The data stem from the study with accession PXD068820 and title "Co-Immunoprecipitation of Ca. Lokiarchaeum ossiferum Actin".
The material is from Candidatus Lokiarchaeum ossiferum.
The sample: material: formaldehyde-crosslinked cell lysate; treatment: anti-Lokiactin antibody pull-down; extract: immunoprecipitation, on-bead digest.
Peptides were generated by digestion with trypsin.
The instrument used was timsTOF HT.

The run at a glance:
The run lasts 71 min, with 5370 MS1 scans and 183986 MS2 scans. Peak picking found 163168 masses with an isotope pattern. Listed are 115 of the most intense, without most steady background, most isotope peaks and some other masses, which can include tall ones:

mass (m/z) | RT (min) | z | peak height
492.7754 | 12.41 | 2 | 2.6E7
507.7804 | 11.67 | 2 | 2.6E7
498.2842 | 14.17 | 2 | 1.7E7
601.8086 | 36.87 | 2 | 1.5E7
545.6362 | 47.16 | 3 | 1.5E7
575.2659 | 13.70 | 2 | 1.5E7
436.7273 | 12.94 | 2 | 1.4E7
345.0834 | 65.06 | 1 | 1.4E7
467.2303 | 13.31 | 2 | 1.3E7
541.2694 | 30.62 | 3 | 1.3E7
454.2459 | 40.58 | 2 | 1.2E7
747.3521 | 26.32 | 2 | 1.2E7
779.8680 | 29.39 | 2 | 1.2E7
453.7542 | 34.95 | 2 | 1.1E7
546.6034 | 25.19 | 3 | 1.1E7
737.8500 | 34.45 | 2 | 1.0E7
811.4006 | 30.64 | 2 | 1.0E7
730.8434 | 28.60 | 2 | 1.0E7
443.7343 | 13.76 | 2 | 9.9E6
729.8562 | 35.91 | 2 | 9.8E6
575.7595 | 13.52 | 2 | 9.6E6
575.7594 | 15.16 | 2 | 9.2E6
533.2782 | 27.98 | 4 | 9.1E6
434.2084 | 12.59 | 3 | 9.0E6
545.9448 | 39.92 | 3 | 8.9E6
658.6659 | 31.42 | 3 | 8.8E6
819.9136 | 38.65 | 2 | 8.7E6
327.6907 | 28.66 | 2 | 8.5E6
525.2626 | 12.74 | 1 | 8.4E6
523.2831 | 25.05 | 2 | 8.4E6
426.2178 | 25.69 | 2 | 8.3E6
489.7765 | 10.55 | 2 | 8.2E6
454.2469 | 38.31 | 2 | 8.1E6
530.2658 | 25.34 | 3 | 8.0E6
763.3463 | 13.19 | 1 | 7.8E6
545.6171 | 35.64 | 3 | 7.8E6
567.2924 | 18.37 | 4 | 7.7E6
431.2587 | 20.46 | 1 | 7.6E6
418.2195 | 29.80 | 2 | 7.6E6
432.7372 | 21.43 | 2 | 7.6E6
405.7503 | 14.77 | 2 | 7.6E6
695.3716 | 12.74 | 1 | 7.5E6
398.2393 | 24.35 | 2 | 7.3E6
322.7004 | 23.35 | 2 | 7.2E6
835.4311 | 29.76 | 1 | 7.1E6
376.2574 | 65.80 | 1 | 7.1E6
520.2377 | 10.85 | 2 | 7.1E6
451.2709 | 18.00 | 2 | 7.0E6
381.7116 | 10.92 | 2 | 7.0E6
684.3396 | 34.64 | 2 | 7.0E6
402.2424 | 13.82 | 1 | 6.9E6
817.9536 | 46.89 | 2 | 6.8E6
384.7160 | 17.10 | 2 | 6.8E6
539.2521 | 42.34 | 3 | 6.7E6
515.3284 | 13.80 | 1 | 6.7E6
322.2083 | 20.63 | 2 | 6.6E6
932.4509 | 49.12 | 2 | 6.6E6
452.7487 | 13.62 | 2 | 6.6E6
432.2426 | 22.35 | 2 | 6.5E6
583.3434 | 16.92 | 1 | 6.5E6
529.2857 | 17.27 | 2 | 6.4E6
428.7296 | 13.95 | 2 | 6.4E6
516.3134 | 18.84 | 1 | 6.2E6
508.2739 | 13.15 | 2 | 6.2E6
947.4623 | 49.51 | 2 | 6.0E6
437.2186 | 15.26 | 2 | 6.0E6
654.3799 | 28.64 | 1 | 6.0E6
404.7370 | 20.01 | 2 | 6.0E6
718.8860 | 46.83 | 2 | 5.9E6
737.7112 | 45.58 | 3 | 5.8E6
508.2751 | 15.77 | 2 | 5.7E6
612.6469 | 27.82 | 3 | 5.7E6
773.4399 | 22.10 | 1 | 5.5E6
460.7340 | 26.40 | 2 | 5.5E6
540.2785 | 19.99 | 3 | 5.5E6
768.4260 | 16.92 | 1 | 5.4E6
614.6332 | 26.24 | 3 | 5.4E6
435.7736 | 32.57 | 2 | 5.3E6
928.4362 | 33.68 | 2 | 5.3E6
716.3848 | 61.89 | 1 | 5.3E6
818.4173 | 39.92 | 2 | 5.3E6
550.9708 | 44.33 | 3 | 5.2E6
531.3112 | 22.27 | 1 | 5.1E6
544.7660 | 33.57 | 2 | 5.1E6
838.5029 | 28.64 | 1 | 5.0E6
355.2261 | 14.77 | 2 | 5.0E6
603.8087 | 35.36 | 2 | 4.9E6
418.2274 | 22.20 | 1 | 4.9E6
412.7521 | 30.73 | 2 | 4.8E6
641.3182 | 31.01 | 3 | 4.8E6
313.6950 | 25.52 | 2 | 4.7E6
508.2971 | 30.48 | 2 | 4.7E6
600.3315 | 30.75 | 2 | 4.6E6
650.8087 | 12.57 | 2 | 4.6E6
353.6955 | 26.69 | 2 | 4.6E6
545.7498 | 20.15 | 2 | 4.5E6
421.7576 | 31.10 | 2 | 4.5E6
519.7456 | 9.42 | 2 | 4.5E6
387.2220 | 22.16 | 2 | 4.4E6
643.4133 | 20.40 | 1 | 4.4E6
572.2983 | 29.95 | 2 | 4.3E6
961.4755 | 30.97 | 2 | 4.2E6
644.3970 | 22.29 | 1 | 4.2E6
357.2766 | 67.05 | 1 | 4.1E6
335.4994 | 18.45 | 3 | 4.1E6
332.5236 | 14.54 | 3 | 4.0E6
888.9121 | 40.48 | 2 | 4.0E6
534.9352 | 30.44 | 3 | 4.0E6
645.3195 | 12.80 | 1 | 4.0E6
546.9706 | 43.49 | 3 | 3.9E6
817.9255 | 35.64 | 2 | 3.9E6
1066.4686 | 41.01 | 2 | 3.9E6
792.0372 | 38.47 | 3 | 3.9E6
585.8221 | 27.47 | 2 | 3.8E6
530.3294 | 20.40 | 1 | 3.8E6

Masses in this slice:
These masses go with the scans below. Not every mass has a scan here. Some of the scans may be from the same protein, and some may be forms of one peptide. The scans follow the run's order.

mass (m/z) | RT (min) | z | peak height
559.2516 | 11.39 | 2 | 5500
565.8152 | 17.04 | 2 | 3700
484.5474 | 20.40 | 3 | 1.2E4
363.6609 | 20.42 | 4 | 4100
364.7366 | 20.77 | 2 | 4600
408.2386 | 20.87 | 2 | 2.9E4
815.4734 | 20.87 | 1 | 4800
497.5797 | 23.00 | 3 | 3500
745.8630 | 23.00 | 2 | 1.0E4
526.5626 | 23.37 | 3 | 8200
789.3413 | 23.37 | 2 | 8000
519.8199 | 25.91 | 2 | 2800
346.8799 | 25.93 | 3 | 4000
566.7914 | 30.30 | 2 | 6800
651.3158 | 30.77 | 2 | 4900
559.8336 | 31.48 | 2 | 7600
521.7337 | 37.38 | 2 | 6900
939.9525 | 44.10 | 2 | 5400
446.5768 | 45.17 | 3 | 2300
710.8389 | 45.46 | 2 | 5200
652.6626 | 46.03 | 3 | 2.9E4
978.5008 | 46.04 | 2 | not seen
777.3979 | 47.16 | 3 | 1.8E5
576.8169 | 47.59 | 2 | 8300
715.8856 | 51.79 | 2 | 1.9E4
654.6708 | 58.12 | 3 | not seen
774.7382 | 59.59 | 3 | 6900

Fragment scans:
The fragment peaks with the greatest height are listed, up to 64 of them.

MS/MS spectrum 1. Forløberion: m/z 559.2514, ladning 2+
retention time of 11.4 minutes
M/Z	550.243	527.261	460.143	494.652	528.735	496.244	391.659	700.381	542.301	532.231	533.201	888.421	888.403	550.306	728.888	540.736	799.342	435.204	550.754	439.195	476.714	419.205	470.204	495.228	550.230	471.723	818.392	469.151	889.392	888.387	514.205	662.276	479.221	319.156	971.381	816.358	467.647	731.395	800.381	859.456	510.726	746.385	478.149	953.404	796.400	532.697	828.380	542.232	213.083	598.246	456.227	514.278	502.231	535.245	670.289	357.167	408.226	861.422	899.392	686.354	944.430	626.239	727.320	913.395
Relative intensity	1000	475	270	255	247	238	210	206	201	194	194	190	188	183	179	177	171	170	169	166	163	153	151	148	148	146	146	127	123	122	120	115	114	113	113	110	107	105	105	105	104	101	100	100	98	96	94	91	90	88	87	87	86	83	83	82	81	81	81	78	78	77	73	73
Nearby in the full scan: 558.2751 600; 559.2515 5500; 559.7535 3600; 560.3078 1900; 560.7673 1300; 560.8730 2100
Peptide: ETSC[Carbamidomethyl]IAHGDK
Match confidence: almost certain
Alternatives: none
From: 4-vinyl reductase 4VR domain-containing protein (NEF87_000078, A0ABY6HJU2)
Annotation: 319.156 y(3)+ | 456.227 y(4)+ | 527.261 y(5)+ | 800.381 y(7)+ | 662.276 b(6)+ | 799.342 b(7)+ | 971.381 b(9)+ | 439.195 y(4)-NH3+ | 435.204 y(8)-H2O++ | 213.083 b(2)-H2O+ | 460.143 b(4)-H2O+ | 550.243 precursor-H2O++

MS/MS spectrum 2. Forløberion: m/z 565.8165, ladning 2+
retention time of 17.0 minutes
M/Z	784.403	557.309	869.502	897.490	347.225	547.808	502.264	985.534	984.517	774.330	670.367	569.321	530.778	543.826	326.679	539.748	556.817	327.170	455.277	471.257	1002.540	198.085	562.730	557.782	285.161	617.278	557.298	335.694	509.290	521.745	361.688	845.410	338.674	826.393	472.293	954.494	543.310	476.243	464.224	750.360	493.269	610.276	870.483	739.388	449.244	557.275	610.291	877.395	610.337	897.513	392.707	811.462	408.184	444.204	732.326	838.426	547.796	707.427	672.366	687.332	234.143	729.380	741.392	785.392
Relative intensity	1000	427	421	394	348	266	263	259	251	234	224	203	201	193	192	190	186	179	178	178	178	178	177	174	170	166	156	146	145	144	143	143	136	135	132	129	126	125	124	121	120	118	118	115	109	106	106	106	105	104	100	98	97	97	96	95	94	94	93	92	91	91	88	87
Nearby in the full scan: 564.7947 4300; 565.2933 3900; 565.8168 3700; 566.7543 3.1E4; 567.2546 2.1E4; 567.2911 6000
Peptide: RINANTNLSK
Match confidence: highly likely
Alternatives: none
From: Uncharacterized protein (NEF87_001858, A0ABY6HQF5)
Annotation: 234.143 y(2)+ | 347.225 y(3)+ | 455.277 b(4)+ | 569.321 b(5)+ | 285.161 b(5)++ | 670.367 b(6)+ | 784.403 b(7)+ | 392.707 b(7)++ | 897.490 b(8)+ | 449.244 b(8)++ | 984.517 b(9)+ | 729.380 y(7)-H2O+ | 326.679 b(6)-H2O++ | 327.170 b(6)-NH3++ | 556.817 precursor-H2O++ | 557.309 precursor-NH3++

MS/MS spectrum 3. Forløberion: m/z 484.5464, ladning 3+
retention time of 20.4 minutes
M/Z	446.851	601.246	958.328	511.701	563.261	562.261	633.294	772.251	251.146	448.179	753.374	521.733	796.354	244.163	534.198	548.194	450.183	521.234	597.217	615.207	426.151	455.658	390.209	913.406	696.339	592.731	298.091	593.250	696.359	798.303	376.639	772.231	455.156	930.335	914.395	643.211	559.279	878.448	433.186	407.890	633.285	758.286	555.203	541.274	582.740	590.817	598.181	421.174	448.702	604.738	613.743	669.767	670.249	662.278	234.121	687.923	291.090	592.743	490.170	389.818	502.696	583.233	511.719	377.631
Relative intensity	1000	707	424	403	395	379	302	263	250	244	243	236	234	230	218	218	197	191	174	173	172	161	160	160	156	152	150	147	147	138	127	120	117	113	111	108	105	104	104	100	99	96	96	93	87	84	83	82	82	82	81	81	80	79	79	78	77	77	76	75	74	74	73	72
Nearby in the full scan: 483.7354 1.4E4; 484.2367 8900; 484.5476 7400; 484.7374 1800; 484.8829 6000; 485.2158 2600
Peptide: IHC[Carbamidomethyl]GAC[Carbamidomethyl]GHEWPK
Match confidence: almost certain
Alternatives: none
From: Uncharacterized protein (NEF87_003868, A0ABY6HW60)
Annotation: 244.163 y(2)+ | 559.279 y(4)+ | 696.339 y(5)+ | 753.374 y(6)+ | 913.406 y(7)+ | 521.234 y(9)++ | 601.246 y(10)++ | 669.767 y(11)++ | 446.851 y(11)+++ | 251.146 b(2)+ | 511.701 b(9)++ | 604.738 b(10)++ | 541.274 y(4)-H2O+ | 592.731 y(10)-NH3++ | 450.183 b(4)-H2O+ | 502.696 b(9)-H2O++ | 426.151 internal HC[Carbamidomethyl]GA | 521.733 y(9)++ isotope

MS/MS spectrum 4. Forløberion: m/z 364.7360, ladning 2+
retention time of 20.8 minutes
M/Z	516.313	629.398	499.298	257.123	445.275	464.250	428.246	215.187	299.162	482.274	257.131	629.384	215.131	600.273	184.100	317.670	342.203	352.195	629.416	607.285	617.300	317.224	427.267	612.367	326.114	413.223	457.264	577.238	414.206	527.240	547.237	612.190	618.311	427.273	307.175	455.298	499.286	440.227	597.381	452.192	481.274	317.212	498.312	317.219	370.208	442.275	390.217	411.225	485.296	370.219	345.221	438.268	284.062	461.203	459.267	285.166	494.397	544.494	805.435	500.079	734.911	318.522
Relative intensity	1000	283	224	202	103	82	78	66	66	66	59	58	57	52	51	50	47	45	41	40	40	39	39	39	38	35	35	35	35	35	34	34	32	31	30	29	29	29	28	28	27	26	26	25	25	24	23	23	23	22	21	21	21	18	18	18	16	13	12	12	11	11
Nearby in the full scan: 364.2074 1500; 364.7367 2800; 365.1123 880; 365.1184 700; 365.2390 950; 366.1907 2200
Peptide: VIAQGIK
Match confidence: highly likely
Alternatives: none
From: DNA primase DnaG (dnaG, A0ABY6HNB0)
Annotation: 317.219 y(3)+ | 445.275 y(4)+ | 516.313 y(5)+ | 629.398 y(6)+ | 427.267 y(4)-H2O+ | 428.246 y(4)-NH3+ | 499.286 y(5)-NH3+ | 612.367 y(6)-NH3+ | 257.123 internal AQG | 370.208 internal IAQG

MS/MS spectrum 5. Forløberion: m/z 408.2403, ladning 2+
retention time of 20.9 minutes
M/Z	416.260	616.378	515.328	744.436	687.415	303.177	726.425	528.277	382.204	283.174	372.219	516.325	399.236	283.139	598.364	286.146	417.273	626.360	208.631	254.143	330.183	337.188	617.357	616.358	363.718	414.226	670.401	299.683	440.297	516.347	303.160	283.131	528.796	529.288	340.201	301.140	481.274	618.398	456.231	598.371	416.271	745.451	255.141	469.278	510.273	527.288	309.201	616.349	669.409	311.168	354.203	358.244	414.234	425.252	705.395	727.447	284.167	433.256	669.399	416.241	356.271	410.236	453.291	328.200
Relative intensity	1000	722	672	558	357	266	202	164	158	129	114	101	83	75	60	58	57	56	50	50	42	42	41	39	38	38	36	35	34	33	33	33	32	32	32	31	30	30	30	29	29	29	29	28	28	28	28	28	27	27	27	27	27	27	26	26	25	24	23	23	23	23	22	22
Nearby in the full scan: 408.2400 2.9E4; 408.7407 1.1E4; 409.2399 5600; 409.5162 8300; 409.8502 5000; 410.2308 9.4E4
Peptide: AGATVIGAR
Match confidence: almost certain
Alternatives: none
From: glutamate formimidoyltransferase (NEF87_002879, A0ABY6HVK0)
Annotation: 303.177 y(3)+ | 416.260 y(4)+ | 208.631 y(4)++ | 515.328 y(5)+ | 616.378 y(6)+ | 687.415 y(7)+ | 744.436 y(8)+ | 598.364 y(6)-H2O+ | 299.683 y(6)-H2O++ | 669.399 y(7)-H2O+ | 726.425 y(8)-H2O+ | 363.718 y(8)-H2O++ | 283.139 b(4)-H2O+ | 382.204 b(5)-H2O+ | 399.236 precursor-H2O++

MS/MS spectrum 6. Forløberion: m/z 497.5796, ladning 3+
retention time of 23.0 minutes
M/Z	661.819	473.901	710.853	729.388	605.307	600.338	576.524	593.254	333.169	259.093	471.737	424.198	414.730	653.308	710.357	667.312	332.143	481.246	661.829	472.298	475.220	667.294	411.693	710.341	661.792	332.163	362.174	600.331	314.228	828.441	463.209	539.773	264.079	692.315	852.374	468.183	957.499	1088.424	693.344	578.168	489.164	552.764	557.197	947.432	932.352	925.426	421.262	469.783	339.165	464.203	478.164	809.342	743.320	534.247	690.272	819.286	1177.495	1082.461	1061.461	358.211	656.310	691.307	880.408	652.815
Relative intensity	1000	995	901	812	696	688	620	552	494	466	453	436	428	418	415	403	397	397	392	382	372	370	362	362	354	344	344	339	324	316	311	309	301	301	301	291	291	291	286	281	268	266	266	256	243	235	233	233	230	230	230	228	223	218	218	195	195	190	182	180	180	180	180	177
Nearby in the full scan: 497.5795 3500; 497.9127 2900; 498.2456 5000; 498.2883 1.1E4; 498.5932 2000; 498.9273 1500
Peptide: APNNHEVEELNPK
Match confidence: almost certain
Alternatives: none
From: DNA primase DnaG (dnaG, A0ABY6HNB0)
Annotation: 358.211 y(3)+ | 600.338 y(5)+ | 729.388 y(6)+ | 828.441 y(7)+ | 414.730 y(7)++ | 957.499 y(8)+ | 661.819 y(11)++ | 710.341 y(12)++ | 473.901 y(12)+++ | 534.247 b(5)+ | 332.143 b(6)++ | 652.815 y(11)-H2O++ | 653.308 y(11)-NH3++ | 463.209 internal PNNH

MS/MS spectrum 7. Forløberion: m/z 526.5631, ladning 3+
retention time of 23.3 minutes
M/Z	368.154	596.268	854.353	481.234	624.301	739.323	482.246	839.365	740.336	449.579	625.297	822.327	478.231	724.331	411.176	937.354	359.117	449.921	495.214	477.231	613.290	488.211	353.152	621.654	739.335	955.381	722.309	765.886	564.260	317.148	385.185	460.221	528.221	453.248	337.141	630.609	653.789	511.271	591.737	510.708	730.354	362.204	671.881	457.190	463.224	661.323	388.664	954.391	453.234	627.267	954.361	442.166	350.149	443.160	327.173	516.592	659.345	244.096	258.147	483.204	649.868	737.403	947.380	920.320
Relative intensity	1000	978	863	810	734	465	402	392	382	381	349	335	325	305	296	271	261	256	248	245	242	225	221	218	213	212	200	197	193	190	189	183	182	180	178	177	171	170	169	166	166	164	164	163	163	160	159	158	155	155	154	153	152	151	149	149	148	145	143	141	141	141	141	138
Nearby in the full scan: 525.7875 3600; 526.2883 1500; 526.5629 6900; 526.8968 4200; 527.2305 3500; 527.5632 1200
Peptide: THEIDQDDFDSQK
Match confidence: almost certain
Alternatives: none
From: Zinc-ribbon domain-containing protein (NEF87_002746, A0ABY6HSR3)
Annotation: 362.204 y(3)+ | 477.231 y(4)+ | 624.301 y(5)+ | 739.323 y(6)+ | 854.353 y(7)+ | 368.154 b(3)+ | 481.234 b(4)+ | 596.268 b(5)+ | 724.331 b(6)+ | 839.365 b(7)+ | 954.391 b(8)+ | 258.147 y(2)-NH3+ | 722.309 y(6)-NH3+ | 483.204 y(8)-NH3++ | 350.149 b(3)-H2O+ | 463.224 b(4)-H2O+ | 822.327 b(7)-NH3+ | 411.176 b(7)-H2O++ | 937.354 b(8)-NH3+ | 453.248 a(4)+ | 359.117 internal DQD

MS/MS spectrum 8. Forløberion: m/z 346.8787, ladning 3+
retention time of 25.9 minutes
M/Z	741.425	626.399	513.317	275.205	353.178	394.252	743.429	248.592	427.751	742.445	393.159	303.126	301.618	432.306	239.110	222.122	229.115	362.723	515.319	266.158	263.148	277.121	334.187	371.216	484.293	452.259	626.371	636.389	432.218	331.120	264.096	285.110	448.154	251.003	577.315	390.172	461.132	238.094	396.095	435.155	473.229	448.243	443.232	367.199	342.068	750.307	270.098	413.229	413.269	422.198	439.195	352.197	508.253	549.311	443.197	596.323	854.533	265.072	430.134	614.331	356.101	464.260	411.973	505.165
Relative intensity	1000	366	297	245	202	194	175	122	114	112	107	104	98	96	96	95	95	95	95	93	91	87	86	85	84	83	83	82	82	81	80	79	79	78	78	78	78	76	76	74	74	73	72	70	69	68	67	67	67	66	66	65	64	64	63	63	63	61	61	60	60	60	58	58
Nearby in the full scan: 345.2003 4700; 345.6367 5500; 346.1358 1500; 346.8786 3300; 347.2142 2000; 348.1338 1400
Peptide: AIIDLTHKK
Match confidence: almost certain
Alternatives: none
From: DNA primase DnaG (dnaG, A0ABY6HNB0)
Annotation: 275.205 y(2)+ | 513.317 y(4)+ | 626.399 y(5)+ | 741.425 y(6)+ | 371.216 y(6)++ | 427.751 y(7)++ | 484.293 y(8)++ | 394.252 y(3)-H2O+ | 334.187 internal LTH-H2O | 352.197 internal LTH

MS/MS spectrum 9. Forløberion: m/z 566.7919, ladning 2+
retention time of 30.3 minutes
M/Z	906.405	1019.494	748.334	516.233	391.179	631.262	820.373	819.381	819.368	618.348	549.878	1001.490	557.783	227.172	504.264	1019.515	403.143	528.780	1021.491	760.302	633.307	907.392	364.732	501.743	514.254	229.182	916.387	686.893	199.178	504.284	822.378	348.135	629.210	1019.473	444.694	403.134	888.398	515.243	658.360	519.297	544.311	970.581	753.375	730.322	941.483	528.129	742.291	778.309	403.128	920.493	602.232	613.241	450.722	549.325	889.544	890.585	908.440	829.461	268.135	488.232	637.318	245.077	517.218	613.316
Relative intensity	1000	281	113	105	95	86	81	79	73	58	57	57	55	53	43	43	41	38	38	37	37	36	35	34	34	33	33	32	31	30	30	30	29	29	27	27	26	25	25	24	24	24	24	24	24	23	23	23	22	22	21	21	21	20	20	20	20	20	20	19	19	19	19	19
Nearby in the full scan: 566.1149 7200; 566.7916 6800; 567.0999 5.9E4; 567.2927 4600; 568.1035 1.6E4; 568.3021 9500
Peptide: ILSADEIDEK
Match confidence: almost certain
Alternatives: none
From: Zinc-ribbon domain-containing protein (NEF87_002746, A0ABY6HSR3)
Annotation: 391.179 y(3)+ | 504.264 y(4)+ | 633.307 y(5)+ | 748.334 y(6)+ | 819.368 y(7)+ | 906.405 y(8)+ | 1019.494 y(9)+ | 227.172 b(2)+ | 730.322 y(6)-H2O+ | 888.398 y(8)-H2O+ | 444.694 y(8)-H2O++ | 1001.490 y(9)-H2O+ | 501.743 y(9)-NH3++ | 199.178 a(2)+ | 557.783 precursor-H2O++ | 245.077 internal DE | 403.143 internal SADE

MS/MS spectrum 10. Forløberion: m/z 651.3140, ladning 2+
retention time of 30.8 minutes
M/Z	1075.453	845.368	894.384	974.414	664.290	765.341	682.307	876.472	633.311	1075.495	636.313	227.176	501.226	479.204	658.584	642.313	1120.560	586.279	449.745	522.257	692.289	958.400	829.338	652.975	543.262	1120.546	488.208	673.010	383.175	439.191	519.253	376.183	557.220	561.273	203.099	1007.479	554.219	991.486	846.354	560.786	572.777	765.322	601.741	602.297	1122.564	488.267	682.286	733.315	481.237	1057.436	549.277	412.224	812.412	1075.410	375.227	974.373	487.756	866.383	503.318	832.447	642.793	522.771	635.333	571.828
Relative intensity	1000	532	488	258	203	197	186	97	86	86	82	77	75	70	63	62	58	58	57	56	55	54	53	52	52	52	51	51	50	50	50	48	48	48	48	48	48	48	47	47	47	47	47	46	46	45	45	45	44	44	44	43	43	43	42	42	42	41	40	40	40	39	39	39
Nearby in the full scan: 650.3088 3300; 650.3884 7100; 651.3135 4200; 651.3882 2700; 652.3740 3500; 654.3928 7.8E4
Peptide: LITEYKQDEY
Match confidence: almost certain
Alternatives: none
From: Tubulin-like protein CetZ (NEF87_004370, A0ABY6HX27)
Annotation: 554.219 y(4)+ | 682.307 y(5)+ | 845.368 y(6)+ | 974.414 y(7)+ | 1075.453 y(8)+ | 227.176 b(2)+ | 876.472 b(7)+ | 1120.546 b(9)+ | 560.786 b(9)++ | 664.290 y(5)-H2O+ | 479.204 y(7)-NH3++ | 1057.436 y(8)-H2O+ | 642.313 precursor-H2O++ | 642.793 precursor-NH3++ | 522.257 internal TEYK

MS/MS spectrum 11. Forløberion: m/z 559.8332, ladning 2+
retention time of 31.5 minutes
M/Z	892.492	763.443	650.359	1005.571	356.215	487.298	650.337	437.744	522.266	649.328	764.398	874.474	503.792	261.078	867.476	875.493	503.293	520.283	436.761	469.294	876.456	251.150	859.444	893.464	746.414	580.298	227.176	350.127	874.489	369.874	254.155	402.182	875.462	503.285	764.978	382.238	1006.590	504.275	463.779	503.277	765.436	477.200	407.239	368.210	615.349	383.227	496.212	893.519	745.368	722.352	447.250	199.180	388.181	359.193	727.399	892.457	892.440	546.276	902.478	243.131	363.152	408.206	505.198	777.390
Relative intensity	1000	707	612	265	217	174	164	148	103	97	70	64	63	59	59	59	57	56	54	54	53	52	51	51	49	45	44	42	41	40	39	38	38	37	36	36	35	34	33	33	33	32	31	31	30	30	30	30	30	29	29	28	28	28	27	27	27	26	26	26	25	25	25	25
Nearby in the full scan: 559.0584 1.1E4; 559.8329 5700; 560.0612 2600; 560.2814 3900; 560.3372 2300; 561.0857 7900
Peptide: ILELYSRPK
Match confidence: almost certain
Alternatives: none
From: Zinc-ribbon domain-containing protein (NEF87_002746, A0ABY6HSR3)
Annotation: 487.298 y(4)+ | 650.359 y(5)+ | 763.443 y(6)+ | 892.492 y(7)+ | 1005.571 y(8)+ | 503.293 y(8)++ | 227.176 b(2)+ | 356.215 b(3)+ | 469.294 b(4)+ | 875.493 b(7)+ | 746.414 y(6)-NH3+ | 874.474 y(7)-H2O+ | 875.462 y(7)-NH3+ | 437.744 y(7)-H2O++ | 199.180 a(2)+ | 243.131 internal LE | 520.283 internal LYSR | 503.792 y(8)++ isotope

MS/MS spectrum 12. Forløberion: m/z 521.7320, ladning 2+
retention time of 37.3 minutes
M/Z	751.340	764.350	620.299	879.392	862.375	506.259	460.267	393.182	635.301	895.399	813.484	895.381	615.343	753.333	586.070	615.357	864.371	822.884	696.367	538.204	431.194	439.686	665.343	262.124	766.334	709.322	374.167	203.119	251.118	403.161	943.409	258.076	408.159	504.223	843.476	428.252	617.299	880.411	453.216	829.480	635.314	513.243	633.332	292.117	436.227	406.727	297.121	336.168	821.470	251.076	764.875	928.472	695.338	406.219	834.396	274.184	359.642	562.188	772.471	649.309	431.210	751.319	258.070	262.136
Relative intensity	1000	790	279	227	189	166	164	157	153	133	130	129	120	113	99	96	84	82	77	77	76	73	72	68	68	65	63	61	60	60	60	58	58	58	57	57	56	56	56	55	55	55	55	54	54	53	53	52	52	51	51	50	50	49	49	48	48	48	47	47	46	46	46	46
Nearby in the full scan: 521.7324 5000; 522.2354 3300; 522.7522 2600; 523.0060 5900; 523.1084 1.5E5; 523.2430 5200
Peptide: FMEEIMDK
Match confidence: almost certain
Alternatives: none
From: Tubulin-like protein CetZ (NEF87_004370, A0ABY6HX27)
Annotation: 262.136 y(2)+ | 393.182 y(3)+ | 506.259 y(4)+ | 635.301 y(5)+ | 764.350 y(6)+ | 895.381 y(7)+ | 408.159 b(3)+ | 617.299 y(5)-H2O+ | 374.167 y(6)-NH3++ | 439.686 y(7)-NH3++ | 251.118 a(2)+

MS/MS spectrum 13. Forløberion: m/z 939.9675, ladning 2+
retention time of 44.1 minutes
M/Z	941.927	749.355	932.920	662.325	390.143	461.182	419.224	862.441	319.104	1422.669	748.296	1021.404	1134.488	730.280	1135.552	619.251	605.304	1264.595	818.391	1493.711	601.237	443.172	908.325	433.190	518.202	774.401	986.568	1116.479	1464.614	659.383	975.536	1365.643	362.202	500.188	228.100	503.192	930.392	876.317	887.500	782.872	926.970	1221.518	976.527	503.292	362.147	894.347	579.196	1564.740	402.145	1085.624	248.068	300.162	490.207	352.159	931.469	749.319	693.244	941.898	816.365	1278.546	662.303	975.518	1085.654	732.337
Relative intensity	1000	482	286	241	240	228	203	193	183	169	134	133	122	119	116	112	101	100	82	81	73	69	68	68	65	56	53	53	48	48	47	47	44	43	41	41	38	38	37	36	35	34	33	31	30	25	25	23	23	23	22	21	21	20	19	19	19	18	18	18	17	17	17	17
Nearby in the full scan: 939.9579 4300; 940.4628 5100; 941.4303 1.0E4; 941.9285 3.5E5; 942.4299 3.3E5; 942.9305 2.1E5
Peptide: MDSNMNTVVIDGVVTQR
Match confidence: highly likely
Alternatives: none
From: DNA primase DnaG (dnaG, A0ABY6HNB0)
Annotation: 503.292 y(4)+ | 659.383 y(6)+ | 774.401 y(7)+ | 887.500 y(8)+ | 986.568 y(9)+ | 1085.624 y(10)+ | 579.196 b(5)+ | 693.244 b(6)+ | 876.317 b(8)-NH3+

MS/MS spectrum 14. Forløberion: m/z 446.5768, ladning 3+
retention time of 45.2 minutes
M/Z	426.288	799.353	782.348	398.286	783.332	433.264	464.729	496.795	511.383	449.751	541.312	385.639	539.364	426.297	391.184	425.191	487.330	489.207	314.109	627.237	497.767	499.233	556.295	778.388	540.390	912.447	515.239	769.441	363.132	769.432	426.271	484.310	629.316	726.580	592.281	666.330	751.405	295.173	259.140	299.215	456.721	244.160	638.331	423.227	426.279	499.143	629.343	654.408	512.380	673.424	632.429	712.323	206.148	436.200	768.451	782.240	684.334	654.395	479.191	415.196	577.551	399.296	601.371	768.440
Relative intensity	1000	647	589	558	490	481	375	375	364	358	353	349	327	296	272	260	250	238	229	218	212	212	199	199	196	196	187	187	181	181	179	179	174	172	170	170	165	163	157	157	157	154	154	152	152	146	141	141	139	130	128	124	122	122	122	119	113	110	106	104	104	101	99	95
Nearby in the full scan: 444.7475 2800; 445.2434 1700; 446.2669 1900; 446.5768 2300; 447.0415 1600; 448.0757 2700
Peptide: IRGVIDNFFEK
Match confidence: almost certain
Alternatives: none
From: Tubulin-like protein CetZ (NEF87_004370, A0ABY6HX27)
Annotation: 423.227 y(3)+ | 684.334 y(5)+ | 799.353 y(6)+ | 912.447 y(7)+ | 456.721 y(7)++ | 426.279 b(4)+ | 539.364 b(5)+ | 654.395 b(6)+ | 768.440 b(7)+ | 666.330 y(5)-H2O+ | 782.348 y(6)-NH3+ | 391.184 y(6)-H2O++ | 751.405 b(7)-NH3+ | 449.751 b(8)-NH3++ | 299.215 a(3)+ | 398.286 a(4)+

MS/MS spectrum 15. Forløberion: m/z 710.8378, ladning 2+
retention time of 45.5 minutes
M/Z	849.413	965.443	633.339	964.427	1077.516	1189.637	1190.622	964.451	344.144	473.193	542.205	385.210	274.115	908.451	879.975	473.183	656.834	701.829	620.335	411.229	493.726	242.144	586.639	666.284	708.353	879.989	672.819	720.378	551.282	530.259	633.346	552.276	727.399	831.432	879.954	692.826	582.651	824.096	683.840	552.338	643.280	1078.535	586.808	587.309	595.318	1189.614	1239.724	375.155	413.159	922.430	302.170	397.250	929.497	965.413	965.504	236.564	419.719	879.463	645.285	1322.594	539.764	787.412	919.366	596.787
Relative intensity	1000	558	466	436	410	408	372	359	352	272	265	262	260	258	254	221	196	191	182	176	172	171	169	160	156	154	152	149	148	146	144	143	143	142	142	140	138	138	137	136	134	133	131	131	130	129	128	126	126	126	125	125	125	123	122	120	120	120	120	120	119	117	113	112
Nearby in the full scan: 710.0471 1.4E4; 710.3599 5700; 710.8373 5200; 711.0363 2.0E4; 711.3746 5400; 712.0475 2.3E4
Peptide: VDELDSEMDVLR
Match confidence: highly likely
Alternatives: none
From: Zinc-ribbon domain-containing protein (NEF87_002746, A0ABY6HSR3)
Annotation: 633.339 y(5)+ | 849.413 y(7)+ | 964.451 y(8)+ | 1077.516 y(9)+ | 344.144 b(3)+ | 919.366 b(8)+ | 530.259 y(9)-H2O++ | 701.829 precursor-H2O++ | 473.183 internal DELD

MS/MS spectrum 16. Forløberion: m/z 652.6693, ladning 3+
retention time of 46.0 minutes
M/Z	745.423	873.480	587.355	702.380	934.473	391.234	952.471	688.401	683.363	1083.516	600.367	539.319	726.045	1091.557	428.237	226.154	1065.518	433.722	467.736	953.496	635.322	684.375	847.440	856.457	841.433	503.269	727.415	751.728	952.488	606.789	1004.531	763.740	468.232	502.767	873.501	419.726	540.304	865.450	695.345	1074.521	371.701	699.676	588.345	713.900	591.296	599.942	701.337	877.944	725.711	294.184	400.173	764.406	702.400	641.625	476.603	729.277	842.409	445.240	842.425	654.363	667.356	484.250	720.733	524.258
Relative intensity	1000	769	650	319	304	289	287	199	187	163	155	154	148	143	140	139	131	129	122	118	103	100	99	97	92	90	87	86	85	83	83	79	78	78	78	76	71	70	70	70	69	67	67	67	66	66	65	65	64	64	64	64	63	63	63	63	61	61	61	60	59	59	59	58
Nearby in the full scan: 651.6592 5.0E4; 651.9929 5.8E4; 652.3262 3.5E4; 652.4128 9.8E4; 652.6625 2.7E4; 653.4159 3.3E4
Peptide: EKPALYYSMQGTPVFPK
Match confidence: almost certain
Alternatives: none
From: Uncharacterized protein (NEF87_003868, A0ABY6HW60)
Annotation: 391.234 y(3)+ | 587.355 y(5)+ | 294.184 y(5)++ | 688.401 y(6)+ | 745.423 y(7)+ | 873.480 y(8)+ | 1004.531 y(9)+ | 502.767 y(9)++ | 1091.557 y(10)+ | 539.319 b(5)+ | 702.380 b(6)+ | 865.450 b(7)+ | 952.471 b(8)+ | 1083.516 b(9)+ | 226.154 y(2)-H2O+ | 727.415 y(7)-H2O+ | 856.457 y(8)-NH3+ | 428.237 y(8)-H2O++ | 1074.521 y(10)-NH3+ | 684.375 b(6)-H2O+ | 847.440 b(7)-H2O+ | 934.473 b(8)-H2O+ | 467.736 b(8)-H2O++ | 468.232 b(8)-NH3++ | 1065.518 b(9)-H2O+ | 695.345 internal PALYYS | 503.269 y(9)++ isotope

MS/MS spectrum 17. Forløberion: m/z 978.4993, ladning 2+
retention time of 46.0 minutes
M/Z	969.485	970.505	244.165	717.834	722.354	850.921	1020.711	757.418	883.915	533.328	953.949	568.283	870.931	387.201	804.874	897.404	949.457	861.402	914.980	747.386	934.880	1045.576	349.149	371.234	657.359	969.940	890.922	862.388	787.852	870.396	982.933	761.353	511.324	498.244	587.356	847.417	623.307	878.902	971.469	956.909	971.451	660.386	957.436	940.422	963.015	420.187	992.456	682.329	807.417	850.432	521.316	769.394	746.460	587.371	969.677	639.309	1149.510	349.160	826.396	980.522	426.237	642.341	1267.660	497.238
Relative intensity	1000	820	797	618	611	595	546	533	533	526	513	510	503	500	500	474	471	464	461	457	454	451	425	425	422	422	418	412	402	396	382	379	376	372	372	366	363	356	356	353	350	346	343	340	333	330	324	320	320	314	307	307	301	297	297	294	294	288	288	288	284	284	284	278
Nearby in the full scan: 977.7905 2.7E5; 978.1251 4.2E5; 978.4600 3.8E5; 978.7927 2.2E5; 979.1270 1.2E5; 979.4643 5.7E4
Peptide: EKPALYYSMQGTPVFPK
Match confidence: about even
Alternatives: none
From: Uncharacterized protein (NEF87_003868, A0ABY6HW60), if the peptide is right
Annotation: 244.165 y(2)+ | 587.356 y(5)+ | 426.237 b(4)+ | 521.316 b(5)-H2O+ | 969.485 precursor-H2O++

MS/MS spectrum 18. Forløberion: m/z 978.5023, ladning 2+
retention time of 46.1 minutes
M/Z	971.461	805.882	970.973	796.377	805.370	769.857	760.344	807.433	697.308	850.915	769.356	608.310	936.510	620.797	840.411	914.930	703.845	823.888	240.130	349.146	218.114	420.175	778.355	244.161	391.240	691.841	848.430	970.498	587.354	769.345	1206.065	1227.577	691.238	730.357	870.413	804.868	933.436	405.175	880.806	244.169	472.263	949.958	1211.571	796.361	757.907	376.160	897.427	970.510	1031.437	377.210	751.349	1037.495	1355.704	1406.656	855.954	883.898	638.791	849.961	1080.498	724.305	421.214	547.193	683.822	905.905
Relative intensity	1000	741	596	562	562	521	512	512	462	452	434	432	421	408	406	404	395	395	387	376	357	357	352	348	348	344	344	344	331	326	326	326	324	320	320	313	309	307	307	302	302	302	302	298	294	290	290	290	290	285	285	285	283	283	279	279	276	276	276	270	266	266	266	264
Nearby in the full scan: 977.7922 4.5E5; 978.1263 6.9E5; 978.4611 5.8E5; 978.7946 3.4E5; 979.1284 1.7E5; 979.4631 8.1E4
Peptide: EKPALYYSMQGTPVFPK
Match confidence: highly likely
Alternatives: none
From: Uncharacterized protein (NEF87_003868, A0ABY6HW60)
Annotation: 244.169 y(2)+ | 391.240 y(3)+ | 587.354 y(5)+ | 1211.571 b(10)+ | 240.130 b(2)-H2O+ | 848.430 b(7)-NH3+

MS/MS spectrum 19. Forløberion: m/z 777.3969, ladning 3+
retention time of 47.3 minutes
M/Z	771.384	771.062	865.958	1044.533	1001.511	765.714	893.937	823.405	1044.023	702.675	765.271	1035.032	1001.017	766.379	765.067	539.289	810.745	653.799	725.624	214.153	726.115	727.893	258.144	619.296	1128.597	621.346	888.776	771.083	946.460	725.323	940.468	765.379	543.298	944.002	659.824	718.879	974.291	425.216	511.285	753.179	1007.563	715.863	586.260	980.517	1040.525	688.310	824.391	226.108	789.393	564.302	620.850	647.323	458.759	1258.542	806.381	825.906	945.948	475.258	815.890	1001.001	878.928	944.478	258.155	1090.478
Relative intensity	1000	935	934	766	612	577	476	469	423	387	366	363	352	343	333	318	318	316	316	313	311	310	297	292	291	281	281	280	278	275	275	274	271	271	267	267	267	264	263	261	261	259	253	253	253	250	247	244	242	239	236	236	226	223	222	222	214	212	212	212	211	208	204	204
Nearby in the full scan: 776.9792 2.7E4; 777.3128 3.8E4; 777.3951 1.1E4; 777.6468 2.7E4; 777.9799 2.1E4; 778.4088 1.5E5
Peptide: DKEEVSSTVDLPEEIRDQLK
Match confidence: highly likely
Alternatives: none
From: Zinc-ribbon domain-containing protein (NEF87_002746, A0ABY6HSR3)
Annotation: 564.302 y(9)++ | 620.850 y(10)++ | 727.893 y(12)++ | 1044.023 y(18)++ | 688.310 b(6)+ | 1090.478 b(10)+ | 718.879 y(12)-H2O++ | 771.384 precursor-H2O+++ | 621.346 y(10)++ isotope | 1044.533 y(18)++ isotope

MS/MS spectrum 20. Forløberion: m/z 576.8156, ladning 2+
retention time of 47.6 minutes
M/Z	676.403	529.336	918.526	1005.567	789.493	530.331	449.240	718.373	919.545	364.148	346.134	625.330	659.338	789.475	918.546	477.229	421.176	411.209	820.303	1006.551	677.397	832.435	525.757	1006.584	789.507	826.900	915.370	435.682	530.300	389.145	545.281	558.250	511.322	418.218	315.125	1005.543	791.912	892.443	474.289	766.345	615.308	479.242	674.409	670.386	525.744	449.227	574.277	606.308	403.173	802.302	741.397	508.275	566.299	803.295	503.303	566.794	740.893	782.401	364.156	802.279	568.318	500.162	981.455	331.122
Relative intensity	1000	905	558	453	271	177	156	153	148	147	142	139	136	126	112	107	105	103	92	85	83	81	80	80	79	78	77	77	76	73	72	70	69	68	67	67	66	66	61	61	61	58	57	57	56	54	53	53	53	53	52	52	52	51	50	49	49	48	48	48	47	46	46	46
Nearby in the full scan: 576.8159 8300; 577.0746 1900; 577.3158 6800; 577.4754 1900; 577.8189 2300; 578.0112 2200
Peptide: FSEIFPTAIK
Match confidence: almost certain
Alternatives: none
From: Tubulin-like protein CetZ (NEF87_004370, A0ABY6HX27)
Annotation: 529.336 y(5)+ | 676.403 y(6)+ | 789.493 y(7)+ | 918.526 y(8)+ | 1005.567 y(9)+ | 364.148 b(3)+ | 477.229 b(4)+ | 511.322 y(5)-H2O+ | 346.134 b(3)-H2O+ | 449.240 a(4)+

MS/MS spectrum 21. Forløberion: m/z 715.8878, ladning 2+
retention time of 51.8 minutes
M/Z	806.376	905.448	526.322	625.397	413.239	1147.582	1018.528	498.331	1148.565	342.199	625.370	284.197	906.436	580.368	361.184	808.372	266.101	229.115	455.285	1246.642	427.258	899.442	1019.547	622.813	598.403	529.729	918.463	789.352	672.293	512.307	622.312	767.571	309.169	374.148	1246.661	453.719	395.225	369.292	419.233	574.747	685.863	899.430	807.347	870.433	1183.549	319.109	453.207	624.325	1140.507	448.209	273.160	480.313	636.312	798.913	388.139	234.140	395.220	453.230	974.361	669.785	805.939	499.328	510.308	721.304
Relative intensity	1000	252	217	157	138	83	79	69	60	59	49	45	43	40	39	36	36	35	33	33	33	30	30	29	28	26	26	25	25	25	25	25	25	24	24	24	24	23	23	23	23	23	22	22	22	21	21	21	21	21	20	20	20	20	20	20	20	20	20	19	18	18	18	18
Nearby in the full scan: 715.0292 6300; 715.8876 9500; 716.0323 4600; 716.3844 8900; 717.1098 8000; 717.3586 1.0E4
Peptide: ALVELVPNFSEGR
Match confidence: almost certain
Alternatives: none
From: glutamate formimidoyltransferase (NEF87_002879, A0ABY6HVK0)
Annotation: 361.184 y(3)+ | 448.209 y(4)+ | 806.376 y(7)+ | 905.448 y(8)+ | 453.230 y(8)++ | 1018.528 y(9)+ | 1147.582 y(10)+ | 1246.642 y(11)+ | 284.197 b(3)+ | 413.239 b(4)+ | 526.322 b(5)+ | 625.397 b(6)+ | 789.352 y(7)-NH3+ | 395.225 b(4)-H2O+ | 498.331 a(5)+ | 455.285 internal LVEL

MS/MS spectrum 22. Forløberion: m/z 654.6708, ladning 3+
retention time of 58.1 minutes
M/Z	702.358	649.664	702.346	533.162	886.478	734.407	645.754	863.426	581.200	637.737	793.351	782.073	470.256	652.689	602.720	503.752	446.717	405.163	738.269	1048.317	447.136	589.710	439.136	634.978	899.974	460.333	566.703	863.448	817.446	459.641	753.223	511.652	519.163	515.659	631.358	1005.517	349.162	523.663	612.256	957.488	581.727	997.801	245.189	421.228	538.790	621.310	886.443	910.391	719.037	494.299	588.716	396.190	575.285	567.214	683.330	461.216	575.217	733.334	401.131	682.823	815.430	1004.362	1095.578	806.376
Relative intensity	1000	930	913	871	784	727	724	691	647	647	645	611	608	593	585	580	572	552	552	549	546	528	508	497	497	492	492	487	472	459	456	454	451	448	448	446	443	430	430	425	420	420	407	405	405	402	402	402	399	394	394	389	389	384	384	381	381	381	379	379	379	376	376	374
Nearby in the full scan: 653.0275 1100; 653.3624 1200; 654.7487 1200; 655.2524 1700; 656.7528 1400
Peptide: YLEC[Carbamidomethyl]QVVIAALDNVQAR
Match confidence: highly likely
Alternatives: none
From: THIF-type NAD/FAD binding fold domain-containing protein (NEF87_004436, A0ABY6I004)
Annotation: 702.358 y(6)+ | 815.430 y(7)+ | 886.478 y(8)+ | 899.974 y(16)++ | 793.351 b(6)+ | 1005.517 b(8)+ | 470.256 y(9)-H2O++

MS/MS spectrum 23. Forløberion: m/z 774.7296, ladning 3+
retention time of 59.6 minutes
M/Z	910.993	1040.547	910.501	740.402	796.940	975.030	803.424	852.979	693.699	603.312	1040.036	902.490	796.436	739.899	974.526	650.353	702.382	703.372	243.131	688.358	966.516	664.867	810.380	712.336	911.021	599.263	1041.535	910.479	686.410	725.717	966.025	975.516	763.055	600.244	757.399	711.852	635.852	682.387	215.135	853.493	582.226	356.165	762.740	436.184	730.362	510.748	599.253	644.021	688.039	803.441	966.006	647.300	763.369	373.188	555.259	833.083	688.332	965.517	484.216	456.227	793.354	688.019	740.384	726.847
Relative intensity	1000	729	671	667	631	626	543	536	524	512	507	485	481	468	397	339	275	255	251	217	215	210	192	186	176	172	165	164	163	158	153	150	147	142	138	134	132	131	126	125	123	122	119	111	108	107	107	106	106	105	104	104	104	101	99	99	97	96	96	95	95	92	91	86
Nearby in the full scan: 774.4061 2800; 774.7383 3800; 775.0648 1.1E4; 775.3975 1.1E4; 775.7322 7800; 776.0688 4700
Peptide: ELMQDLIDQDHILAPITVEK with an M+1 precursor
Match confidence: highly likely
Alternatives: none
From: Tubulin-like protein CetZ (NEF87_004370, A0ABY6HX27)
Annotation: 686.410 y(6)+ | 682.387 y(12)++ | 739.899 y(13)++ | 796.436 y(14)++ | 852.979 y(15)++ | 910.501 y(16)++ | 974.526 y(17)++ | 1040.036 y(18)++ | 693.699 y(18)+++ | 243.131 b(2)+ | 853.493 y(8)-NH3+ | 965.517 y(17)-H2O++ | 966.006 y(17)-NH3++ | 356.165 b(3)-H2O+ | 484.216 b(4)-H2O+ | 599.253 b(5)-H2O+ | 600.244 b(5)-NH3+ | 712.336 b(6)-H2O+ | 215.135 a(2)+ | 373.188 internal LMQ | 740.402 y(13)++ isotope | 796.940 y(14)++ isotope | 966.025 y(17)-H2O++ isotope | 966.516 y(17)-NH3++ isotope | 975.030 y(17)++ isotope

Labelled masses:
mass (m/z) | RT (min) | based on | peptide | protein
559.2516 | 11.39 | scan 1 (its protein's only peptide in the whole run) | ETSC[Carbamidomethyl]IAHGDK | 4-vinyl reductase 4VR domain-containing protein (A0ABY6HJU2) (rests on one peptide)
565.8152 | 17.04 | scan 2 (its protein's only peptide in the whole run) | RINANTNLSK | Uncharacterized protein (A0ABY6HQF5) (rests on one peptide)
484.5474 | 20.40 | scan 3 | IHC[Carbamidomethyl]GAC[Carbamidomethyl]GHEWPK | Uncharacterized protein (A0ABY6HW60)
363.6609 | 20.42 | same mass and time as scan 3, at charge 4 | IHC[Carbamidomethyl]GAC[Carbamidomethyl]GHEWPK | Uncharacterized protein (A0ABY6HW60)
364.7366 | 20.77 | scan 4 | VIAQGIK | dnaG
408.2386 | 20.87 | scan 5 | AGATVIGAR | glutamate formimidoyltransferase (A0ABY6HVK0)
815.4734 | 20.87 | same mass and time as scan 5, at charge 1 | AGATVIGAR | glutamate formimidoyltransferase (A0ABY6HVK0)
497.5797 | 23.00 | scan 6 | APNNHEVEELNPK | dnaG
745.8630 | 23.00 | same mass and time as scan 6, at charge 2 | APNNHEVEELNPK | dnaG
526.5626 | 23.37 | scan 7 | THEIDQDDFDSQK | Zinc-ribbon domain-containing protein (A0ABY6HSR3)
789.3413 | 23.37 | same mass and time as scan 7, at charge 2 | THEIDQDDFDSQK | Zinc-ribbon domain-containing protein (A0ABY6HSR3)
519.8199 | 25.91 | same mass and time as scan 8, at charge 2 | AIIDLTHKK | dnaG
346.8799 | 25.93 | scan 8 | AIIDLTHKK | dnaG
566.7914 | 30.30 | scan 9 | ILSADEIDEK | Zinc-ribbon domain-containing protein (A0ABY6HSR3)
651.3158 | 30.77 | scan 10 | LITEYKQDEY | Tubulin-like protein CetZ (A0ABY6HX27)
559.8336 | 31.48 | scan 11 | ILELYSRPK | Zinc-ribbon domain-containing protein (A0ABY6HSR3)
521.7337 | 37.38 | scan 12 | FMEEIMDK | Tubulin-like protein CetZ (A0ABY6HX27)
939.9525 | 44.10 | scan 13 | MDSNMNTVVIDGVVTQR | dnaG
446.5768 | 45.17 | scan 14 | IRGVIDNFFEK | Tubulin-like protein CetZ (A0ABY6HX27)
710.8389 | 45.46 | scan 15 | VDELDSEMDVLR | Zinc-ribbon domain-containing protein (A0ABY6HSR3)
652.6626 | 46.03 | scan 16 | EKPALYYSMQGTPVFPK | Uncharacterized protein (A0ABY6HW60)
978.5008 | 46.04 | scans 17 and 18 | EKPALYYSMQGTPVFPK | Uncharacterized protein (A0ABY6HW60)
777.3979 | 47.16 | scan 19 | DKEEVSSTVDLPEEIRDQLK | Zinc-ribbon domain-containing protein (A0ABY6HSR3)
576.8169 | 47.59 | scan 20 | FSEIFPTAIK | Tubulin-like protein CetZ (A0ABY6HX27)
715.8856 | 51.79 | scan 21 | ALVELVPNFSEGR | glutamate formimidoyltransferase (A0ABY6HVK0)
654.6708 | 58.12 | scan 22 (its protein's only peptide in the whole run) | YLEC[Carbamidomethyl]QVVIAALDNVQAR | THIF-type NAD/FAD binding fold domain-containing protein (A0ABY6I004) (rests on one peptide)
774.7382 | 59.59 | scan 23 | ELMQDLIDQDHILAPITVEK with an M+1 precursor | Tubulin-like protein CetZ (A0ABY6HX27)

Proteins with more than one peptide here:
- Scans 3, 16 and 18: 2 peptides of Uncharacterized protein (NEF87_003868, A0ABY6HW60). These scans cover residues 26-42 and 44-55 of its 57 residues. Scan 17 may belong here too.
- Scans 4, 6, 8 and 13: 4 peptides of DNA primase DnaG (dnaG, A0ABY6HNB0). These scans cover residues 207-215, 246-258, 412-428 and 433-439 of its 467 residues.
- Scans 5 and 21: 2 peptides of glutamate formimidoyltransferase (NEF87_002879, A0ABY6HVK0). These scans cover residues 2-14 and 170-178 of its 298 residues.
- Scans 7, 9, 11, 15 and 19: 5 peptides of Zinc-ribbon domain-containing protein (NEF87_002746, A0ABY6HSR3). These scans cover residues 87-96, 103-122, 196-207, 279-291 and 307-315 of its 320 residues.
- Scans 10, 12, 14, 20 and 23: 5 peptides of Tubulin-like protein CetZ (NEF87_004370, A0ABY6HX27). These scans cover residues 41-51, 110-117, 286-305, 337-346 and 414-423 of its 423 residues.